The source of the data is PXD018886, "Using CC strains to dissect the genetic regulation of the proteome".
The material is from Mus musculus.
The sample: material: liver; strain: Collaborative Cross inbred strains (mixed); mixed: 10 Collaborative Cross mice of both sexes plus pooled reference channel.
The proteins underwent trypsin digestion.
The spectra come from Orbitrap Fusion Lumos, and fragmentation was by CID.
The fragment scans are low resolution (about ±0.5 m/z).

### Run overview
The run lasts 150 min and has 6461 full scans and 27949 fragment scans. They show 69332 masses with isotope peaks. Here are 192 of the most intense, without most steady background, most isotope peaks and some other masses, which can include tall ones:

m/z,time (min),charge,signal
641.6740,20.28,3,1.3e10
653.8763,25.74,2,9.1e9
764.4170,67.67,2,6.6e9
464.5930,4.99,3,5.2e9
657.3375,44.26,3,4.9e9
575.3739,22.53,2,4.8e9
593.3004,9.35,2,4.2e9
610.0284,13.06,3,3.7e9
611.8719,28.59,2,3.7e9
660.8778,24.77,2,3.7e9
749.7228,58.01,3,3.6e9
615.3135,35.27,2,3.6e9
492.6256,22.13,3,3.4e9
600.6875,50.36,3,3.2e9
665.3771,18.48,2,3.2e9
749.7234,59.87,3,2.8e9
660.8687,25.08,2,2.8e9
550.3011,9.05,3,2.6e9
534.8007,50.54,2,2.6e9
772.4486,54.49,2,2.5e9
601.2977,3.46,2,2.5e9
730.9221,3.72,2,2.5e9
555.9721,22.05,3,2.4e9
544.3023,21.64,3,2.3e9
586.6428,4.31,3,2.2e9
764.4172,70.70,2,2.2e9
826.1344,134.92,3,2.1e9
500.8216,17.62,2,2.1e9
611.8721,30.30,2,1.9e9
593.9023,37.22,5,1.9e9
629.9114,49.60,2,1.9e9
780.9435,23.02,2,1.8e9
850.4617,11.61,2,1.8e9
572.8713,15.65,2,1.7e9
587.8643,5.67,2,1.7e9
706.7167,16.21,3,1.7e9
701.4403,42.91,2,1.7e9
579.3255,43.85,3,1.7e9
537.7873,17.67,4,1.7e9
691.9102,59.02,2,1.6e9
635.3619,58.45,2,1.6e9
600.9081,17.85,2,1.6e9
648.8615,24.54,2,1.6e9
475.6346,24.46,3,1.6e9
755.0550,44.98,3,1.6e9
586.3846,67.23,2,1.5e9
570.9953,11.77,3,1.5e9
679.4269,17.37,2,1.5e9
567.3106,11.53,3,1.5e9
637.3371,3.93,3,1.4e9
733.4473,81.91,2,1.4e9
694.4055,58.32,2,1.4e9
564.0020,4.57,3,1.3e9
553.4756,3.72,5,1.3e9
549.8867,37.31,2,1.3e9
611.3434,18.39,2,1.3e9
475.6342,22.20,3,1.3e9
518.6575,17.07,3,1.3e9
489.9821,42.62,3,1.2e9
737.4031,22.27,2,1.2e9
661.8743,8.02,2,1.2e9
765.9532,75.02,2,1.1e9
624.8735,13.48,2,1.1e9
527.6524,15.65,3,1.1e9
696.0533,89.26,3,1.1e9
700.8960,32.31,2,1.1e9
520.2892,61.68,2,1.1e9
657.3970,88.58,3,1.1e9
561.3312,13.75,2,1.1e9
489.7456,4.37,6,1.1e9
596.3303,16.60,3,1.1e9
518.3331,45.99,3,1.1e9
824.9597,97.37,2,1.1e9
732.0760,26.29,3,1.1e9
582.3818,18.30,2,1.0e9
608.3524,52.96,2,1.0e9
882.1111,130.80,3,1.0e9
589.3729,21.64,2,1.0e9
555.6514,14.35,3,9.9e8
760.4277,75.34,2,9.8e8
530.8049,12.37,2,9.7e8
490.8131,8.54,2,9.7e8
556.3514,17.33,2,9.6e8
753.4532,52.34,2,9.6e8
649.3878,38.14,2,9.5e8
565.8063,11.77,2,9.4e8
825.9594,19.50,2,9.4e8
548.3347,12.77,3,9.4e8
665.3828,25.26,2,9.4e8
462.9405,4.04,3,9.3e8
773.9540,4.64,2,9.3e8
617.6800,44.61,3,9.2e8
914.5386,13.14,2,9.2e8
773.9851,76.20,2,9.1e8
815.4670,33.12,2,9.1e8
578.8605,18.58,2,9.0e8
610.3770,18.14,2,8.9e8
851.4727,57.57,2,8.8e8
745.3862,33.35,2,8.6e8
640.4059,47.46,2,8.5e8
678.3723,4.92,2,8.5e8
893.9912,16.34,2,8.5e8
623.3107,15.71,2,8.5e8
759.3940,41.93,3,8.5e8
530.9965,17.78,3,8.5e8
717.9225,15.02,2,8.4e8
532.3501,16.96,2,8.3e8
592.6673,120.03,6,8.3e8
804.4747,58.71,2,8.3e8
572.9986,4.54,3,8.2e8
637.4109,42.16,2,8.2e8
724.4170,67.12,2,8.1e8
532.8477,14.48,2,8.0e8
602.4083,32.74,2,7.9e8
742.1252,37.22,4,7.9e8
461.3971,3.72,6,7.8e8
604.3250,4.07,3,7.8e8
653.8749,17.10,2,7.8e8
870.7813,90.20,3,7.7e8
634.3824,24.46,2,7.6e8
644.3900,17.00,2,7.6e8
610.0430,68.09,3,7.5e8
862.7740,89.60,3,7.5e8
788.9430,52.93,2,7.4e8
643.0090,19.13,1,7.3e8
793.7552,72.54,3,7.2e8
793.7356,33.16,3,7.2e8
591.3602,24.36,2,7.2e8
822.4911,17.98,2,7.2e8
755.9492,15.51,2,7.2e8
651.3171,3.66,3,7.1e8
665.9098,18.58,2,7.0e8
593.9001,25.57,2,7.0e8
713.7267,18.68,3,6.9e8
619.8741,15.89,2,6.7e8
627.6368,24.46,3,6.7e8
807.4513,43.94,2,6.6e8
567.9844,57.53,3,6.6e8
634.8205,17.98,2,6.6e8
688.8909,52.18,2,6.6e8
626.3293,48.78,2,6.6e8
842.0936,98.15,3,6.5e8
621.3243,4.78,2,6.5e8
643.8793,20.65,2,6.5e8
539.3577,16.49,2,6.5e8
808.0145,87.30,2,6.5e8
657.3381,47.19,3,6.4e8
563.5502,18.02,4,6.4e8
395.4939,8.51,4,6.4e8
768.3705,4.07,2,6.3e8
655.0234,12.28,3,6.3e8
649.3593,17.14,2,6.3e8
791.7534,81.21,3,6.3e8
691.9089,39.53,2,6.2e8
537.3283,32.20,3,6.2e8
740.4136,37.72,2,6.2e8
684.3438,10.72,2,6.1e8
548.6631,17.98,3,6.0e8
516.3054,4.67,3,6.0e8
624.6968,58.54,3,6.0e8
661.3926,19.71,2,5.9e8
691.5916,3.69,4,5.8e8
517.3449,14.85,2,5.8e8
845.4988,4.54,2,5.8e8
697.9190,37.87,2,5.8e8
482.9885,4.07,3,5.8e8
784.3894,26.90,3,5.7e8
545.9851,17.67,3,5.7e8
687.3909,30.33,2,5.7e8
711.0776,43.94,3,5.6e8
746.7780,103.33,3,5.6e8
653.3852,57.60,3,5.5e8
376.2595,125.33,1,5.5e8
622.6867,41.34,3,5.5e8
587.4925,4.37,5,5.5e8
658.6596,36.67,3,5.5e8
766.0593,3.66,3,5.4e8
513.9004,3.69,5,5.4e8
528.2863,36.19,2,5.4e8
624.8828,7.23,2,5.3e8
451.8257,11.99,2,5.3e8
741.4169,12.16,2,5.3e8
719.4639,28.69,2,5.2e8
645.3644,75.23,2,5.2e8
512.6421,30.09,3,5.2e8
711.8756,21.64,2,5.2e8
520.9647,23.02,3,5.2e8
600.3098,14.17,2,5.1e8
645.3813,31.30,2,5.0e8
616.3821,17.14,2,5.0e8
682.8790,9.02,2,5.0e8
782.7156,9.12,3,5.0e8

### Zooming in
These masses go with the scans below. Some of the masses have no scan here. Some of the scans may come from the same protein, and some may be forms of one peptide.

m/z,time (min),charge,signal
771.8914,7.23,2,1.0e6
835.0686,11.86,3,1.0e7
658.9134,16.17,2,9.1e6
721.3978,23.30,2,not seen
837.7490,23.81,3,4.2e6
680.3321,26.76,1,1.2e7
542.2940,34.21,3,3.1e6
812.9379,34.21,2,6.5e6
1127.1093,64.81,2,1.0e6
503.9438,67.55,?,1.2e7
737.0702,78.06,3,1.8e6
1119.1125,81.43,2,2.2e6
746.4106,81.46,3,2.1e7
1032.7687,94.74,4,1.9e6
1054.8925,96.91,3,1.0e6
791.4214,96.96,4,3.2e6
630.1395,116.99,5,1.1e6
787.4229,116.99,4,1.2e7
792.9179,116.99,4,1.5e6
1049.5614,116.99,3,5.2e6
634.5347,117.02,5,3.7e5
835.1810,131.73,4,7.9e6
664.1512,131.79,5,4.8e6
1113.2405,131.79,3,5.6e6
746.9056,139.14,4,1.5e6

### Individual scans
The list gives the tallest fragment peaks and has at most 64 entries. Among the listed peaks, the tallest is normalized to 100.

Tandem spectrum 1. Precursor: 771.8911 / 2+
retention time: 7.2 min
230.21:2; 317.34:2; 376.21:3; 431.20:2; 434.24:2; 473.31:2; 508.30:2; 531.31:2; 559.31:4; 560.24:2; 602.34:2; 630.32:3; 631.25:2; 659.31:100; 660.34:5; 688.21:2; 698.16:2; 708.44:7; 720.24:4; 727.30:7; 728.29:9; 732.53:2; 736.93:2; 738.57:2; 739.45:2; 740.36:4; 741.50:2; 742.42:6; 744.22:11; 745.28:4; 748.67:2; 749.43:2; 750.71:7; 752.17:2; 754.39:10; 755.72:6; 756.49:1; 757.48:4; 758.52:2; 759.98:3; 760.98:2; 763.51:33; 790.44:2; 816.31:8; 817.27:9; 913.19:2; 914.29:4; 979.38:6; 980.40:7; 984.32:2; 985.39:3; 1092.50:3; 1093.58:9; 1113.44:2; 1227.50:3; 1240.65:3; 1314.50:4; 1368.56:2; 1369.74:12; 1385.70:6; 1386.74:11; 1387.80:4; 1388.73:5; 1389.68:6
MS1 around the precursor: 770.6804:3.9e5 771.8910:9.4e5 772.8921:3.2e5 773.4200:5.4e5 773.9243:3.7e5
Likeliest peptide: [TMT6plex]-SNQAGEYIFER
Certainty: 90%
Runners-up: none
From: Methylmalonate-semialdehyde/malonate-semialdehyde dehydrogenase [acylating], mitochondrial (Aldh6a1, Q9EQ20)
Peak labels:
a5+ 659.31
b6+ 816.31
y5+ 727.30
b7+ 979.38
b3+ 559.31
b4+ 630.32
b8+ 1092.50
y8+ 984.32
b10+ 1368.56
a3+ 531.31
b2+ 431.20
b3+ 13C 560.24

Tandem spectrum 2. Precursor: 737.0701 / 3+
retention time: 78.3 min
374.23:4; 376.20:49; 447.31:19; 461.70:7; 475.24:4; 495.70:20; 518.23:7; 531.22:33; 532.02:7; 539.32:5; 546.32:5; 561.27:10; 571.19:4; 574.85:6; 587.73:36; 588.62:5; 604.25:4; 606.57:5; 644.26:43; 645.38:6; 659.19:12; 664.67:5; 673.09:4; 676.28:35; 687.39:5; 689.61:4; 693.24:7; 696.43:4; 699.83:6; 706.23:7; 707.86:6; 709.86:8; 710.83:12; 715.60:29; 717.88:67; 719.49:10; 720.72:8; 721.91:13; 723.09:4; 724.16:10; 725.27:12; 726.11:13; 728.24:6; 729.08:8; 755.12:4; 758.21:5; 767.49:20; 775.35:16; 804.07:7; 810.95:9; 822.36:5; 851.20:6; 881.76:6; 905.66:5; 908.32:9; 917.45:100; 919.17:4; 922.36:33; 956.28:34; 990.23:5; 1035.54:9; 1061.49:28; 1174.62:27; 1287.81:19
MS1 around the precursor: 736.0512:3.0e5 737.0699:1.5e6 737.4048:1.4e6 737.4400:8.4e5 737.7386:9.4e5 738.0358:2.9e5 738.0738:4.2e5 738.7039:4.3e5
Likeliest peptide: [TMT6plex]-IAEGFGDAALIM[Oxidation]VDNAK[TMT6plex]
Certainty: 99%
Runners-up: none
From: ER membrane protein complex subunit 8 (Emc8, O70378)
Peak labels:
b16++ 917.45
b12++ 717.88
y1+ 376.20
b11++ 644.26
b10++ 587.73
y4+ 676.28
b9++ 531.22
y6+ 922.36
b9+ 1061.49
b10+ 1174.62
b13++ 767.49
b8++ 495.70
y2+ 447.31
y5+ 775.35
y3+ 561.27
b16-H2O++ 908.32
y7+ 1035.54
y7++ 518.23
y6++ 461.70
y8++ 574.85

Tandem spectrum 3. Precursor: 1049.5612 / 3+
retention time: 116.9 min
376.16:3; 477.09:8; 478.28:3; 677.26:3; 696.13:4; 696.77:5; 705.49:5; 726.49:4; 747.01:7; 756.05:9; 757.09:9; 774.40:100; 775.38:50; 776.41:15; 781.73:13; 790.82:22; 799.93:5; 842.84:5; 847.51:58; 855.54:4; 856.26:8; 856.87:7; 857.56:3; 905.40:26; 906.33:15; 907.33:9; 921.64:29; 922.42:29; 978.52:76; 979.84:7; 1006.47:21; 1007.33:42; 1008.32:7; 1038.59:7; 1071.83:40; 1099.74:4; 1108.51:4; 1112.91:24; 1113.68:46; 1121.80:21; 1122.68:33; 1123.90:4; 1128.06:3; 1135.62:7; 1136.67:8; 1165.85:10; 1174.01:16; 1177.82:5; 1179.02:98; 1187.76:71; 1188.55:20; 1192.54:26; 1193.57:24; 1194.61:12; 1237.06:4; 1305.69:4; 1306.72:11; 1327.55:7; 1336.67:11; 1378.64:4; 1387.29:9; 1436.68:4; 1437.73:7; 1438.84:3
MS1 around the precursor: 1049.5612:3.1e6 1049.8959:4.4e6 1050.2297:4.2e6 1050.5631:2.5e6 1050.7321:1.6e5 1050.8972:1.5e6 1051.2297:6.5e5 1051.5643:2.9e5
Likeliest peptide: [TMT6plex]-GLQVVEHAC[Carbamidomethyl]SVTSLMLGETMPSITK[TMT6plex]
Certainty: 99%
Runners-up: none
From: Methylmalonate-semialdehyde/malonate-semialdehyde dehydrogenase [acylating], mitochondrial (Aldh6a1, Q9EQ20)
Peak labels:
y5+ 774.40
b16++ 978.52
b15++ 921.64
y6+ 905.40
y9+ 1192.54
y9+ 13C 1193.57
b19-H2O++ or b19-NH3++ 1112.91
b13-NH3++ or b13-H2O++ 790.82
b19++ 1121.80
y7+ or b17++ 1006.47
y6+ 13C 906.33
b12++ 756.05
y2+ 477.09
y8+ 1135.62
b11++ 705.49
y10+ 1305.69
b6+ 855.54
y11+ 1436.68
b5+ 726.49
y2+ 13C 478.28
y4+ 677.26
y1+ 376.16

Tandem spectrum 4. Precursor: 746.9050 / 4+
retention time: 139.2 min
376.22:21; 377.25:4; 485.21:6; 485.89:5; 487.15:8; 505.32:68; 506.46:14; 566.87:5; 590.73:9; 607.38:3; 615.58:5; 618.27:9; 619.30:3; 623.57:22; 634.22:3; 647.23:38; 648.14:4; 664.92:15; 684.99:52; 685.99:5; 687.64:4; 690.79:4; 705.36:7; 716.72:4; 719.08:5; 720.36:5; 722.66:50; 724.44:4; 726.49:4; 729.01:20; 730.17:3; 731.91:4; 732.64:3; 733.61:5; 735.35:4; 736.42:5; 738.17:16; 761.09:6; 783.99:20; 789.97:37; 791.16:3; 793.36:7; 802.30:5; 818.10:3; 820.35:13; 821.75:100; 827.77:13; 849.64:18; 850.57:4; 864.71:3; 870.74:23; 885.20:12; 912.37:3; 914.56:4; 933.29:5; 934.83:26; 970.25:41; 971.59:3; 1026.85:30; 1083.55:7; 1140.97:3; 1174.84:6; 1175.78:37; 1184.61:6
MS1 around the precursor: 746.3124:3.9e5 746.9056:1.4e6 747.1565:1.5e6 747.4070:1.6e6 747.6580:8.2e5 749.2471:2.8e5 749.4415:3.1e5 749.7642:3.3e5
Likeliest peptide: [TMT6plex]-EHEQTDPYVQQIAVAILDSLEK[TMT6plex]
Certainty: 99%
Runners-up: none
From: Protein zyg-11 homolog B (Zyg11b, Q3UFS0)
Peak labels:
y2+ 505.32
b15++ 970.25
b16++ 1026.85
b14++ 934.83
y1+ 376.22
b10++ 729.01
b11-H2O++ 783.99
b12++ 849.64
b9++ 664.92
y2+ 13C 506.46
y5+ 820.35
b13++ 885.20
y3+ 618.27
y2-H2O+ 487.15
y4+ 705.36
b4-H2O+ 735.35
y3+ 13C 619.30

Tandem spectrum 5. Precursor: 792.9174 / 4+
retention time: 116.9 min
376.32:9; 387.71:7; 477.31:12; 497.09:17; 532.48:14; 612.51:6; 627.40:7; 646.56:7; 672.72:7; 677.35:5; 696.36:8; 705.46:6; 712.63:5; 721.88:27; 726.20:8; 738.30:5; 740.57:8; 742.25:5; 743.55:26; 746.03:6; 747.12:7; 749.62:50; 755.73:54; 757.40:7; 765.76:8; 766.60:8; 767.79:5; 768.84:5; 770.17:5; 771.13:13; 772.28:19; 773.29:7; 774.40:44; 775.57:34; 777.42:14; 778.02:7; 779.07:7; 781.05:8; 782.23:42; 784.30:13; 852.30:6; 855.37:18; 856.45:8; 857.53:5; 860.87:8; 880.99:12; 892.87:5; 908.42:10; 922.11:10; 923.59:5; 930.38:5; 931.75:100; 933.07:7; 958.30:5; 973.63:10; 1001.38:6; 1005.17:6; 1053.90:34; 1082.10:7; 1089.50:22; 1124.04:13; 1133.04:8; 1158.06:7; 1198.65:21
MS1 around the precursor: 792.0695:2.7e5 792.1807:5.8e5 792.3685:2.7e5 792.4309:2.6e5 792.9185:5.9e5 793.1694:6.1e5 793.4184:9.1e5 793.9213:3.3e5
Compared with scan 3, this peptide measures about 21.98 Da heavier. Shared peaks include scan 3's b6+, b11++, b12++, y1+, y2+, y4+ and y5+. Shifted by that mass, divided by the ion's charge: that scan's b19++ to 1133.04.
Likeliest peptide: [TMT6plex]-GLQVVEHAC[Carbamidomethyl]SVTSLMLGETMPSITK[TMT6plex] with a sodium ion in place of a proton (+21.982 Da); the site is not settled
Certainty: 90%
Runners-up: none
From: Methylmalonate-semialdehyde/malonate-semialdehyde dehydrogenase [acylating], mitochondrial (Aldh6a1, Q9EQ20)
Peak labels:
b12++ 755.73
y5+ 774.40
y17++ 1053.90
y18++ 1089.50
y19+++ 772.28
b6+ 855.37
b7++ 497.09
y12-H2O++ 777.42
b8++ 532.48
b19-NH3++ or b19-H2O++ 1124.04
y2+ 477.31
y16++ 973.63
y1+ 376.32
b6+ 13C 856.45
b19++ 1133.04
y5++ 387.71
b18++ 1082.10
b4+ 627.40
y5-NH3+ 757.40
b11++ 705.46
b9++ 612.51
y4+ 677.35

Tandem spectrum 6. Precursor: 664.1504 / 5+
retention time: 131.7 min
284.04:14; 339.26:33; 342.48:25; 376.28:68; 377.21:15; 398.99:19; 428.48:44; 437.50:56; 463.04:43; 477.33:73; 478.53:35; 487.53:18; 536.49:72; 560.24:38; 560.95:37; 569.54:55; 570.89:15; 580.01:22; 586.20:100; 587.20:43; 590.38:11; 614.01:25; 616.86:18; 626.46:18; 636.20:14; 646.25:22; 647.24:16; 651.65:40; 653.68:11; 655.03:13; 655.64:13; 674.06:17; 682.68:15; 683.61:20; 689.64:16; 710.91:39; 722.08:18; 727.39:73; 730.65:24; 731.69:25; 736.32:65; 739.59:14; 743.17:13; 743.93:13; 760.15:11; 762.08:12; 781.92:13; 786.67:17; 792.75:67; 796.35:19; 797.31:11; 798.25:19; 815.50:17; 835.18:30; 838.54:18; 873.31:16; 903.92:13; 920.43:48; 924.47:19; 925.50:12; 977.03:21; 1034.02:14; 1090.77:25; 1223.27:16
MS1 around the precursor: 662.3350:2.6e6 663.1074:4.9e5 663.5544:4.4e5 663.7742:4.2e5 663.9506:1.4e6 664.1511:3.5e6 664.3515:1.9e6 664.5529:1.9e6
Likeliest peptide: [TMT6plex]-ENIPLQFSEDC[Carbamidomethyl]LYLNIYTPADLTK[TMT6plex] at M+1
Certainty: 60%
Runners-up: [TMT6plex]-EN[Deamidated]IPLQFSEDC[Carbamidomethyl]LYLNIYTPADLTK[TMT6plex] (prob. 25%); [TMT6plex]-ENIPLQFSEDC[Carbamidomethyl]LYLN[Deamidated]IYTPADLTK[TMT6plex] (prob. 10%)
The extra dalton could be deamidation or an isotope peak.
From: Carboxylesterase 1D (Ces1d, Q8VCT4)
Peak labels, taking the likeliest candidate:
b3+ 586.20
y2+ 477.33
y1+ 376.28
y6++ 437.50
y8++ 569.54
b13++ 920.43
b3+ 13C 587.20
b6+ 924.47
b5+ 796.35
b12++ 838.54
y1+ 13C 377.21
y11++ 739.59
b6+ 13C 925.50
y3+ 590.38
b5+ 13C 797.31

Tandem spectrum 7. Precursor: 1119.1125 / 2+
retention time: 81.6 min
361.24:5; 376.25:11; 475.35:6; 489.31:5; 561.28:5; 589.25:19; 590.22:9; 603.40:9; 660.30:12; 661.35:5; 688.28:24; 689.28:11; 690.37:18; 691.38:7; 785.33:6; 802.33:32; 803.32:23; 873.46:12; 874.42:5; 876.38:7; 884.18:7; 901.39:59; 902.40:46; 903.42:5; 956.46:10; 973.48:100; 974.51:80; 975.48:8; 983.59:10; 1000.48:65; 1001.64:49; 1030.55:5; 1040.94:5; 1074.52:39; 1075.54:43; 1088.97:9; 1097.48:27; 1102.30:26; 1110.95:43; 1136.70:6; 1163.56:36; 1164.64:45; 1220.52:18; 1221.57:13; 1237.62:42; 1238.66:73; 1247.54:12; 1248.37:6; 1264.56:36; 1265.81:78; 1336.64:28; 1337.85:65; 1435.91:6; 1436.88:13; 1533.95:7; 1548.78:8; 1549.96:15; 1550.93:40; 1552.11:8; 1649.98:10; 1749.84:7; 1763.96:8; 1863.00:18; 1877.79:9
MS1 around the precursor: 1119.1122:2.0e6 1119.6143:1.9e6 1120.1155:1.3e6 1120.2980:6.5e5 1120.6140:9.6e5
Likeliest peptide: [TMT6plex]-MNNVNVVYTPWSNLK[TMT6plex]
Certainty: 99%
Runners-up: none
From: Coiled-coil domain-containing protein 25 (Ccdc25, Q78PG9)
Peak labels:
y6+ 973.48
y6+ 13C 974.51
b7+ 1000.48
b6+ 901.39
b7+ 13C 1001.64
parent-NH3++ 1110.95
y8+ 1237.62
y7+ 1074.52
b9+ 1264.56
b8+ 1163.56
b5+ 802.33
y9+ 1336.64
b4+ 688.28
b3+ 589.25
y4+ 690.37
y8-NH3+ 1220.52
y11+ 1549.96
y8-NH3+ 13C 1221.57
a4+ 660.30
b9-NH3+ 1247.54
y1+ 376.25
b4+ 13C 689.28
y6-NH3+ 956.46
b7-NH3+ 983.59
b3+ 13C 590.22
y3+ 603.40
y5+ 876.38
y4+ 13C 691.38
b2+ 475.35
b9-NH3+ 13C 1248.37
b5-NH3+ 785.33
y10+ 1435.91
b1+ 361.24
y2+ 489.31
a3+ 561.28

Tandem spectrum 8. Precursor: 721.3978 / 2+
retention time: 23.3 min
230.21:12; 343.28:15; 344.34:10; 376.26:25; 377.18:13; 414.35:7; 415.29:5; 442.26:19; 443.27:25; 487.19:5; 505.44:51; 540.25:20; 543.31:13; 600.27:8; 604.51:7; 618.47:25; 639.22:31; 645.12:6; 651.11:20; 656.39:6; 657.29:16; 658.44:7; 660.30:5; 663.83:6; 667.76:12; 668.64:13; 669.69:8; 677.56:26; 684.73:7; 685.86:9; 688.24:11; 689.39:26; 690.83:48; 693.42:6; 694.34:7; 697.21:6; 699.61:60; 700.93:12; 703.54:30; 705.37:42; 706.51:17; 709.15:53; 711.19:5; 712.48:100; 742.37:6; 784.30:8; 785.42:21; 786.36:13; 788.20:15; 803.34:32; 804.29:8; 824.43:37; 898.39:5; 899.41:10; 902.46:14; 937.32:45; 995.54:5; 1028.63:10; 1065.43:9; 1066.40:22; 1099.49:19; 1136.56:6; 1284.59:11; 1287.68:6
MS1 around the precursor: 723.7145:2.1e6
Likeliest peptide: no reliable match

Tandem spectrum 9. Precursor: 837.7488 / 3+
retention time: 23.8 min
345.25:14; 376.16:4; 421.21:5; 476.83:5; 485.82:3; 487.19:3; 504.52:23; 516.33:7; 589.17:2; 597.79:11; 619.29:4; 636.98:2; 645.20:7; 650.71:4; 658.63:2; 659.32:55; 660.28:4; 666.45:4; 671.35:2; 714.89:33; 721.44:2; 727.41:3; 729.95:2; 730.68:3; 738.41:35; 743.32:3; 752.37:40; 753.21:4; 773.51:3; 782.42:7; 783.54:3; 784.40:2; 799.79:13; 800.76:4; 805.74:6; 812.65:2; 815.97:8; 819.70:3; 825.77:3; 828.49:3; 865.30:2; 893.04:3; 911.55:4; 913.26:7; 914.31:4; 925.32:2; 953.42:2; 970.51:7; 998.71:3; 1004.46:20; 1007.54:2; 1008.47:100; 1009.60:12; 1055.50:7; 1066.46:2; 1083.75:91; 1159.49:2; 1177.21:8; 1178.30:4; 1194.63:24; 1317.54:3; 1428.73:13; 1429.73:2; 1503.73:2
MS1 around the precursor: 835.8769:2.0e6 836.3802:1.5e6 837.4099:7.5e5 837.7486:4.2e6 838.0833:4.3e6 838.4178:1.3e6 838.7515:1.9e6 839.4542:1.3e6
Likeliest peptide: [TMT6plex]-NGNPNGEGLPHWPEYDQK[TMT6plex] at M+1
Certainty: 90%
Runners-up: none
Peak labels:
y6+ 1008.47
y17++ 1083.75
b11++ 659.32
b12++ 752.37
y9++ 714.89
y7+ 1194.63
y2+ or y6++ 504.52
y11++ 799.79
y9+ 1428.73
y6+ 13C 1009.60
y7++ 597.79
y16++ 1055.50
y4+ 782.42
y3+ 619.29
y5+ 911.55
y15++ 998.71
y13++ 893.04
y9+ 13C 1429.73

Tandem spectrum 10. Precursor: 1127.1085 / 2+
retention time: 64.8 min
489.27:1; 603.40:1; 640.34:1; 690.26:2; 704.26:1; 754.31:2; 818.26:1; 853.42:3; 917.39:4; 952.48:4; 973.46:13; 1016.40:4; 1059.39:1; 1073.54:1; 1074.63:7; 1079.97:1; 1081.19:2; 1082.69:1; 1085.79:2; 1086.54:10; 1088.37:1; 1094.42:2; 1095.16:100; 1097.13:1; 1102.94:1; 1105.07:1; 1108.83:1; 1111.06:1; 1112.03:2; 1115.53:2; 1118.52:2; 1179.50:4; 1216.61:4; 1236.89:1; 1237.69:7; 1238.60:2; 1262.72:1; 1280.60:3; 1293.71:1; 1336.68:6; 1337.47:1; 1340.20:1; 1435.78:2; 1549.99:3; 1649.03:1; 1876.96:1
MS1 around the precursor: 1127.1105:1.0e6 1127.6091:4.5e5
Compared with scan 7, this peptide measures about 15.99 Da heavier. Recurring here: scan 7's y2+, y6+, y7+, y8+, y9+ and y11+. Moved by the same mass: scan 7's b6+ to 917.39, b7+ to 1016.40, b8+ to 1179.50, b9+ to 1280.60.
Likeliest peptide: [TMT6plex]-M[Oxidation]NNVNVVYTPWSNLK[TMT6plex]
Certainty: 99%
Runners-up: none
From: Coiled-coil domain-containing protein 25 (Ccdc25, Q78PG9)
Peak labels:
y6+ 973.46
y7+ 1074.63
y8+ 1237.69
y9+ 1336.68
b7+ 1016.40
b6+ 917.39
b8+ 1179.50
b9+ 1280.60
y11+ 1549.99
y8+ 13C 1238.60
y2+ 489.27

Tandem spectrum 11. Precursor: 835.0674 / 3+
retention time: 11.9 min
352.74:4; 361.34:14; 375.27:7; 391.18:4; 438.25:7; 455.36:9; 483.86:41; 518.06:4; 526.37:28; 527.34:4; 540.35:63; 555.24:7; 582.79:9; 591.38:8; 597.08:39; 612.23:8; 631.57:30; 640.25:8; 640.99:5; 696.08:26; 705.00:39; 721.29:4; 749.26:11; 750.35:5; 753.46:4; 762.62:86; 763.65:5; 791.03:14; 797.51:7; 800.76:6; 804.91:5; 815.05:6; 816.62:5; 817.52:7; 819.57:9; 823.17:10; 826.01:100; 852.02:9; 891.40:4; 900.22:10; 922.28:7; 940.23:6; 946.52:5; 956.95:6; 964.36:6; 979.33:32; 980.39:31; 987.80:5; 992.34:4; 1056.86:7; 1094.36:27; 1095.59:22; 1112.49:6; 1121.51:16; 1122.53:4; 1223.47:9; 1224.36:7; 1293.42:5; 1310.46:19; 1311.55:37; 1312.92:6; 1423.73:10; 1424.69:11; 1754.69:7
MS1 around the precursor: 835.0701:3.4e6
Likeliest peptide: [TMT6plex]-WQQEVAETVFDTINAETDR and a sodium ion in place of a proton (+21.982 Da), position not fixed by the fragments
Certainty: 90%
Runners-up: none
From: Beta-adrenergic receptor kinase 1 (Grk2, Q99MK8)
Peak labels:
y6+ 705.00
a7+ 1094.36
y14++ 791.03
b13++ 900.22
b4+ 823.17
b8+ 1223.47
b8++ 612.23
b8+ 13C 1224.36
b16++ 1056.86
b5+ 922.28
b14++ 956.95
y11++ 640.99
b15++ 992.34
y3+ 391.18

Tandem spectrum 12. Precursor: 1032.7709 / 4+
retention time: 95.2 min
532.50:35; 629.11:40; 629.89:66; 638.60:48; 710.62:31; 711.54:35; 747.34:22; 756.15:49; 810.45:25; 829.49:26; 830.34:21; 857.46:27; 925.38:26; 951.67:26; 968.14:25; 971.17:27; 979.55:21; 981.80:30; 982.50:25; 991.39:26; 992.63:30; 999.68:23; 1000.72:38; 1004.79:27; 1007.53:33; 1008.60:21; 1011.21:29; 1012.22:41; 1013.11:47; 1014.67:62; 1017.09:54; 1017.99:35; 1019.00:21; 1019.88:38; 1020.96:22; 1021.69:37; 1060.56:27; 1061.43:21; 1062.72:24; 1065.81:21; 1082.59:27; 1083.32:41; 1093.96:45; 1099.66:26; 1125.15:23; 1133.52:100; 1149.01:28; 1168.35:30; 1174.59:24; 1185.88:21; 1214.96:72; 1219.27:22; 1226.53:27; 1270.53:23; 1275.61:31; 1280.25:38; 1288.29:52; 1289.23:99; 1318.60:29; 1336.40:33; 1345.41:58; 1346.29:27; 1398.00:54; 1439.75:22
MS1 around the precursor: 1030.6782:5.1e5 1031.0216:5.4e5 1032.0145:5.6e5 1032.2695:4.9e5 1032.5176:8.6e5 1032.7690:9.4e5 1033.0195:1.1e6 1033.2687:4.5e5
Likeliest peptide: [TMT6plex]-LDSTGELDNTYIFYTSDNGYHTGQFSLPIDK[TMT6plex]R at M+2
Certainty: 85%
Runners-up: none
From: N-acetylglucosamine-6-sulfatase (Gns, Q8BFR4)
Peak labels:
y18++ 1133.52
y19++ 1214.96
b23++ 1398.00
y20++ 1288.29
b17++ 1083.32
y2+ 532.50
b10+ 1275.61
b21++ 1318.60
y17++ 1082.59
b8+ 1060.56
y5+ 857.46
y19+++ 810.45
b9+ 1174.59
b8+ 13C 1061.43

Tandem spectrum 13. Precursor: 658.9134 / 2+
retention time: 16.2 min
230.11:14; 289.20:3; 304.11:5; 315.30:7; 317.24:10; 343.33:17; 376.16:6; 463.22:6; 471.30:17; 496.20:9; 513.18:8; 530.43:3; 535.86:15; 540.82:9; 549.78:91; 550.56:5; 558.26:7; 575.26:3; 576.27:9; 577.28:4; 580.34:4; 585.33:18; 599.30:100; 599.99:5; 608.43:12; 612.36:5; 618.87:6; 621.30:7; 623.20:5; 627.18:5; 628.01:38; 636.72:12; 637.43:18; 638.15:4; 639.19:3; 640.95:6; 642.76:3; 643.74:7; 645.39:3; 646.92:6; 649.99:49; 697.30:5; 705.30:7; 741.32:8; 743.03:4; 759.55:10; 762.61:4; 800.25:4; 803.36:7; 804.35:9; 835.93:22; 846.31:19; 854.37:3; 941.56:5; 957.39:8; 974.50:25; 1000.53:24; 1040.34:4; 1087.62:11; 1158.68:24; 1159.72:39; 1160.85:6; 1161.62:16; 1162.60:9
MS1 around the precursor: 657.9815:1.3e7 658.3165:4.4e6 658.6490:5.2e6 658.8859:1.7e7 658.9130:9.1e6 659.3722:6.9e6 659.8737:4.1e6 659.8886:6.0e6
Likeliest peptide: [TMT6plex]-SPVVELSK[TMT6plex]
Certainty: 90%
Runners-up: none
From: Beta-adrenergic receptor kinase 1 (Grk2, Q99MK8)
Peak labels:
parent-H2O++ 649.99
y7+ 1000.53
b1+ 317.24
y3+ 576.27
y5+ 804.35
b5+ 741.32
b3+ 513.18
y4+ 705.30
y3-H2O+ 558.26
y1+ 376.16
y2+ 463.22
b7+ 941.56
b4+ 612.36
y3+ 13C 577.28
b6+ 854.37
a1+ 289.20

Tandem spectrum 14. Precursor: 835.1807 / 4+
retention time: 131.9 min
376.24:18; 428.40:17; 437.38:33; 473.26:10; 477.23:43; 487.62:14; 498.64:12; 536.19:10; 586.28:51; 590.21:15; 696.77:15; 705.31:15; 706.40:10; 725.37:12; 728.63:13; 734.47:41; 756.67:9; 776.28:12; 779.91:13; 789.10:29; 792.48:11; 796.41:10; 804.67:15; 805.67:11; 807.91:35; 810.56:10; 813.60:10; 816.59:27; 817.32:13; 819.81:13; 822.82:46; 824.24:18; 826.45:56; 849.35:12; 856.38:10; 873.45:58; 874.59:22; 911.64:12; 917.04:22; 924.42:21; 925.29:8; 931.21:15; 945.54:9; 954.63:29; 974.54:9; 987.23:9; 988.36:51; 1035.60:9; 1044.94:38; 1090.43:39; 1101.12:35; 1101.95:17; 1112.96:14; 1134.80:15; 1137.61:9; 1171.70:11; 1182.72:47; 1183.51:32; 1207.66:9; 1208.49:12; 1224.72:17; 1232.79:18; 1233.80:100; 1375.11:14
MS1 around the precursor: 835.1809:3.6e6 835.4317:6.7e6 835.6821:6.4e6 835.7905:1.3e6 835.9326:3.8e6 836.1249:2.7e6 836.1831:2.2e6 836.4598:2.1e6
Likeliest peptide: [TMT6plex]-ENIPLQFSEDC[Carbamidomethyl]LYLNIYTPADLTK[TMT6plex] with a sodium ion in place of a proton (+21.982 Da); the site is not settled
Certainty: 90%
Runners-up: none
From: Carboxylesterase 1D (Ces1d, Q8VCT4)
Peak labels:
y6+ 873.45
b3+ 586.28
b17++ 1182.72
y2+ 477.23
y16++ 1090.43
b15++ 1044.94
b16++ 1101.12
y6++ 437.38
y6+ 13C 874.59
b6+ 924.42
y1+ 376.24
y4+ 705.31
y3+ 590.21
b13++ 931.21
b21++ 1375.11
y5+ 776.28
b12++ 849.35
b5+ 796.41
b2+ 473.26
b15-H2O++ 1035.60
y8+ 1137.61
y18++ 1207.66
y7+ 974.54
b6+ 13C 925.29

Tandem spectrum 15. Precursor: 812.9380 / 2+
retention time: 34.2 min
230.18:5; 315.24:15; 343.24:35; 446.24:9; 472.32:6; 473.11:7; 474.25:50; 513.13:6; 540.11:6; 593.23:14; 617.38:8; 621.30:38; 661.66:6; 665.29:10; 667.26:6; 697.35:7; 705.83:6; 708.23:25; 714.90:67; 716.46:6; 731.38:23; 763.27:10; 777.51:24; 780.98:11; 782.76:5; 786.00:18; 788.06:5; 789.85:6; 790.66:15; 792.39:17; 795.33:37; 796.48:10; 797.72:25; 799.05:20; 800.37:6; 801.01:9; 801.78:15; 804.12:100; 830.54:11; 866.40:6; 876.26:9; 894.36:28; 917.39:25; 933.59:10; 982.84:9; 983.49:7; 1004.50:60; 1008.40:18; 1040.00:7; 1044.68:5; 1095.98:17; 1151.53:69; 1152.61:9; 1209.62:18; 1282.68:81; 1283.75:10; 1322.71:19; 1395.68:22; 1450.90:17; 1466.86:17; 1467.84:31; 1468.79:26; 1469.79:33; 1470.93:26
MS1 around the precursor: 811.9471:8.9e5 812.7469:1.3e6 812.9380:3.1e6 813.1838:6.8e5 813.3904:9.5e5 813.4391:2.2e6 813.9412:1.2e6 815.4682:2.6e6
Likeliest peptide: [TMT6plex]-LMFSSVNSNLQR
Certainty: 99%
Runners-up: none
From: E3 ubiquitin-protein ligase MARCHF5 (Marchf5, Q3KNM2)
Peak labels:
parent-H2O++ 804.12
y11+ 1282.68
y10+ 1151.53
y9+ 1004.50
b2+ 474.25
b3+ 621.30
b5+ 795.33
b1+ 343.24
b6+ 894.36
b4+ 708.23
y8+ 917.39
b5-H2O+ 777.51
y6+ 731.38
b10+ 1322.71
b9+ 1209.62
b7+ 1008.40
a1+ 315.24
a3+ 593.23
y7+ 830.54
y11+ 13C 1283.75
b5+ 13C 796.48
a2+ 446.24
y10+ 13C 1152.61
y5+ 617.38
a6+ 866.40
y4-NH3+ 513.13

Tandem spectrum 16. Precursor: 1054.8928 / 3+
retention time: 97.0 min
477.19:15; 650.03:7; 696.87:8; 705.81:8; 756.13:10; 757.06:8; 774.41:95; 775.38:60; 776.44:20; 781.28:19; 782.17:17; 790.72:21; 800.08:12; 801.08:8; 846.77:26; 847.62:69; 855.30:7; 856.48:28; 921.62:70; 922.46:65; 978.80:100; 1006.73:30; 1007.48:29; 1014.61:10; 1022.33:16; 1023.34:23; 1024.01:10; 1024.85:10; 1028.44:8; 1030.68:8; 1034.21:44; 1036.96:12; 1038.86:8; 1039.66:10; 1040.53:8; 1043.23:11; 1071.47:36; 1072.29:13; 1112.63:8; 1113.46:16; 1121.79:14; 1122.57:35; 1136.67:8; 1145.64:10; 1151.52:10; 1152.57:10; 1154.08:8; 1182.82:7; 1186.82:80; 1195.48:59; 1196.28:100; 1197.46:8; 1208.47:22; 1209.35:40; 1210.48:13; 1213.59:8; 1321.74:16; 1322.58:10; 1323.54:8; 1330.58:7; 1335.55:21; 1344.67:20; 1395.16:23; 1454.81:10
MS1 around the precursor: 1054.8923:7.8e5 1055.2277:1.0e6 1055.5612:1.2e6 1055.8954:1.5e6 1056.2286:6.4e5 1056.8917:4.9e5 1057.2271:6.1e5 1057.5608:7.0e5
Compared with scan 3, this peptide measures about 15.99 Da heavier. Recurring here: that scan's b6+, b11++, b12++, b19++, y2+ and y5+. Shifted by that mass: that scan's y8+ to 1151.52, y9+ to 1208.47, y10+ to 1321.74.
Likeliest peptide: [TMT6plex]-GLQVVEHAC[Carbamidomethyl]SVTSLMLGETM[Oxidation]PSITK[TMT6plex]
Certainty: 90%
Runners-up: none
From: Methylmalonate-semialdehyde/malonate-semialdehyde dehydrogenase [acylating], mitochondrial (Aldh6a1, Q9EQ20)
Peak labels:
y5+ 774.41
b15++ or y6+ 921.62
y5+ 13C 775.38
b20++ 1195.48
b18++ 1071.47
b17++ 1006.73
y9+ 1208.47
y7+ 1022.33
y10+ 1321.74
y2+ 477.19
b19++ 1121.79
y19-H2O++ 1145.64
y8+ 1151.52
y10+ 13C 1322.58
b12++ 756.13
b19-H2O++ 1112.63
b11++ 705.81
b6+ 855.30

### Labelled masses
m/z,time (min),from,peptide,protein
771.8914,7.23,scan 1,[TMT6plex]-SNQAGEYIFER,Aldh6a1
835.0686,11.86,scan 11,[TMT6plex]-WQQEVAETVFDTINAETDR with a sodium ion in place of a proton (+21.982 Da) (unlocalised),Grk2
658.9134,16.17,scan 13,[TMT6plex]-SPVVELSK[TMT6plex],Grk2
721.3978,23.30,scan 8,unassigned,-
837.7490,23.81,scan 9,[TMT6plex]-NGNPNGEGLPHWPEYDQK[TMT6plex] at M+1,-
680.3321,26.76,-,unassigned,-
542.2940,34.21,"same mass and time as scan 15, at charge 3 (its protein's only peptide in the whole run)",[TMT6plex]-LMFSSVNSNLQR,Marchf5 (rests on one peptide)
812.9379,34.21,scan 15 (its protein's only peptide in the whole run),[TMT6plex]-LMFSSVNSNLQR,Marchf5 (rests on one peptide)
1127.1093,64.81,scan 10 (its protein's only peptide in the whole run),[TMT6plex]-M[Oxidation]NNVNVVYTPWSNLK[TMT6plex],Ccdc25 (rests on one peptide)
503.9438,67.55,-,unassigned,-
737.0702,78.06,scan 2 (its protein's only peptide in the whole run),[TMT6plex]-IAEGFGDAALIM[Oxidation]VDNAK[TMT6plex],Emc8 (rests on one peptide)
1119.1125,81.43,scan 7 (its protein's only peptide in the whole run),[TMT6plex]-MNNVNVVYTPWSNLK[TMT6plex],Ccdc25 (rests on one peptide)
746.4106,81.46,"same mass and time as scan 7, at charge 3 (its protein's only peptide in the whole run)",[TMT6plex]-MNNVNVVYTPWSNLK[TMT6plex],Ccdc25 (rests on one peptide)
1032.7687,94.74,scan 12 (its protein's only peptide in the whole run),[TMT6plex]-LDSTGELDNTYIFYTSDNGYHTGQFSLPIDK[TMT6plex]R at M+2,Gns (rests on one peptide)
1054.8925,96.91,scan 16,[TMT6plex]-GLQVVEHAC[Carbamidomethyl]SVTSLMLGETM[Oxidation]PSITK[TMT6plex],Aldh6a1
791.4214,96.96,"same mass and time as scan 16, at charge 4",[TMT6plex]-GLQVVEHAC[Carbamidomethyl]SVTSLMLGETM[Oxidation]PSITK[TMT6plex],Aldh6a1
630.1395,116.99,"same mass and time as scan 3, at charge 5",[TMT6plex]-GLQVVEHAC[Carbamidomethyl]SVTSLMLGETMPSITK[TMT6plex],Aldh6a1
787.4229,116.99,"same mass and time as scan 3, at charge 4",[TMT6plex]-GLQVVEHAC[Carbamidomethyl]SVTSLMLGETMPSITK[TMT6plex],Aldh6a1
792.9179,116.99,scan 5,"[TMT6plex]-GLQVVEHAC[Carbamidomethyl]SVTSLMLGETMPSITK[TMT6plex] plus a sodium ion in place of a proton (+21.982 Da), site not determined",Aldh6a1
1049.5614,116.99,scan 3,[TMT6plex]-GLQVVEHAC[Carbamidomethyl]SVTSLMLGETMPSITK[TMT6plex],Aldh6a1
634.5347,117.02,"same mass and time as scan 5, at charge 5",[TMT6plex]-GLQVVEHAC[Carbamidomethyl]SVTSLMLGETMPSITK[TMT6plex] with a sodium ion in place of a proton (+21.982 Da) (unlocalised),Aldh6a1
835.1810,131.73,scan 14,"[TMT6plex]-ENIPLQFSEDC[Carbamidomethyl]LYLNIYTPADLTK[TMT6plex], carrying a sodium ion in place of a proton (+21.982 Da) at an undetermined site",Ces1d
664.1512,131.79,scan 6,[TMT6plex]-ENIPLQFSEDC[Carbamidomethyl]LYLNIYTPADLTK[TMT6plex] at M+1 (uncertain),Ces1d
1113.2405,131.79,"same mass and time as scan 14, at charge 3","[TMT6plex]-ENIPLQFSEDC[Carbamidomethyl]LYLNIYTPADLTK[TMT6plex], carrying a sodium ion in place of a proton (+21.982 Da) at an undetermined site",Ces1d
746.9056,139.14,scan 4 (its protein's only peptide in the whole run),[TMT6plex]-EHEQTDPYVQQIAVAILDSLEK[TMT6plex],Zyg11b (rests on one peptide)

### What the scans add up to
- Scans 1, 3, 5 and 16: 2 peptides of Methylmalonate-semialdehyde/malonate-semialdehyde dehydrogenase [acylating], mitochondrial (Aldh6a1, Q9EQ20). These scans cover residues 141-165 and 262-272 of its 535 residues.
- Scans 11 and 13: 2 peptides of Beta-adrenergic receptor kinase 1 (Grk2, Q99MK8). These scans cover residues 517-535 and 670-677 of its 689 residues.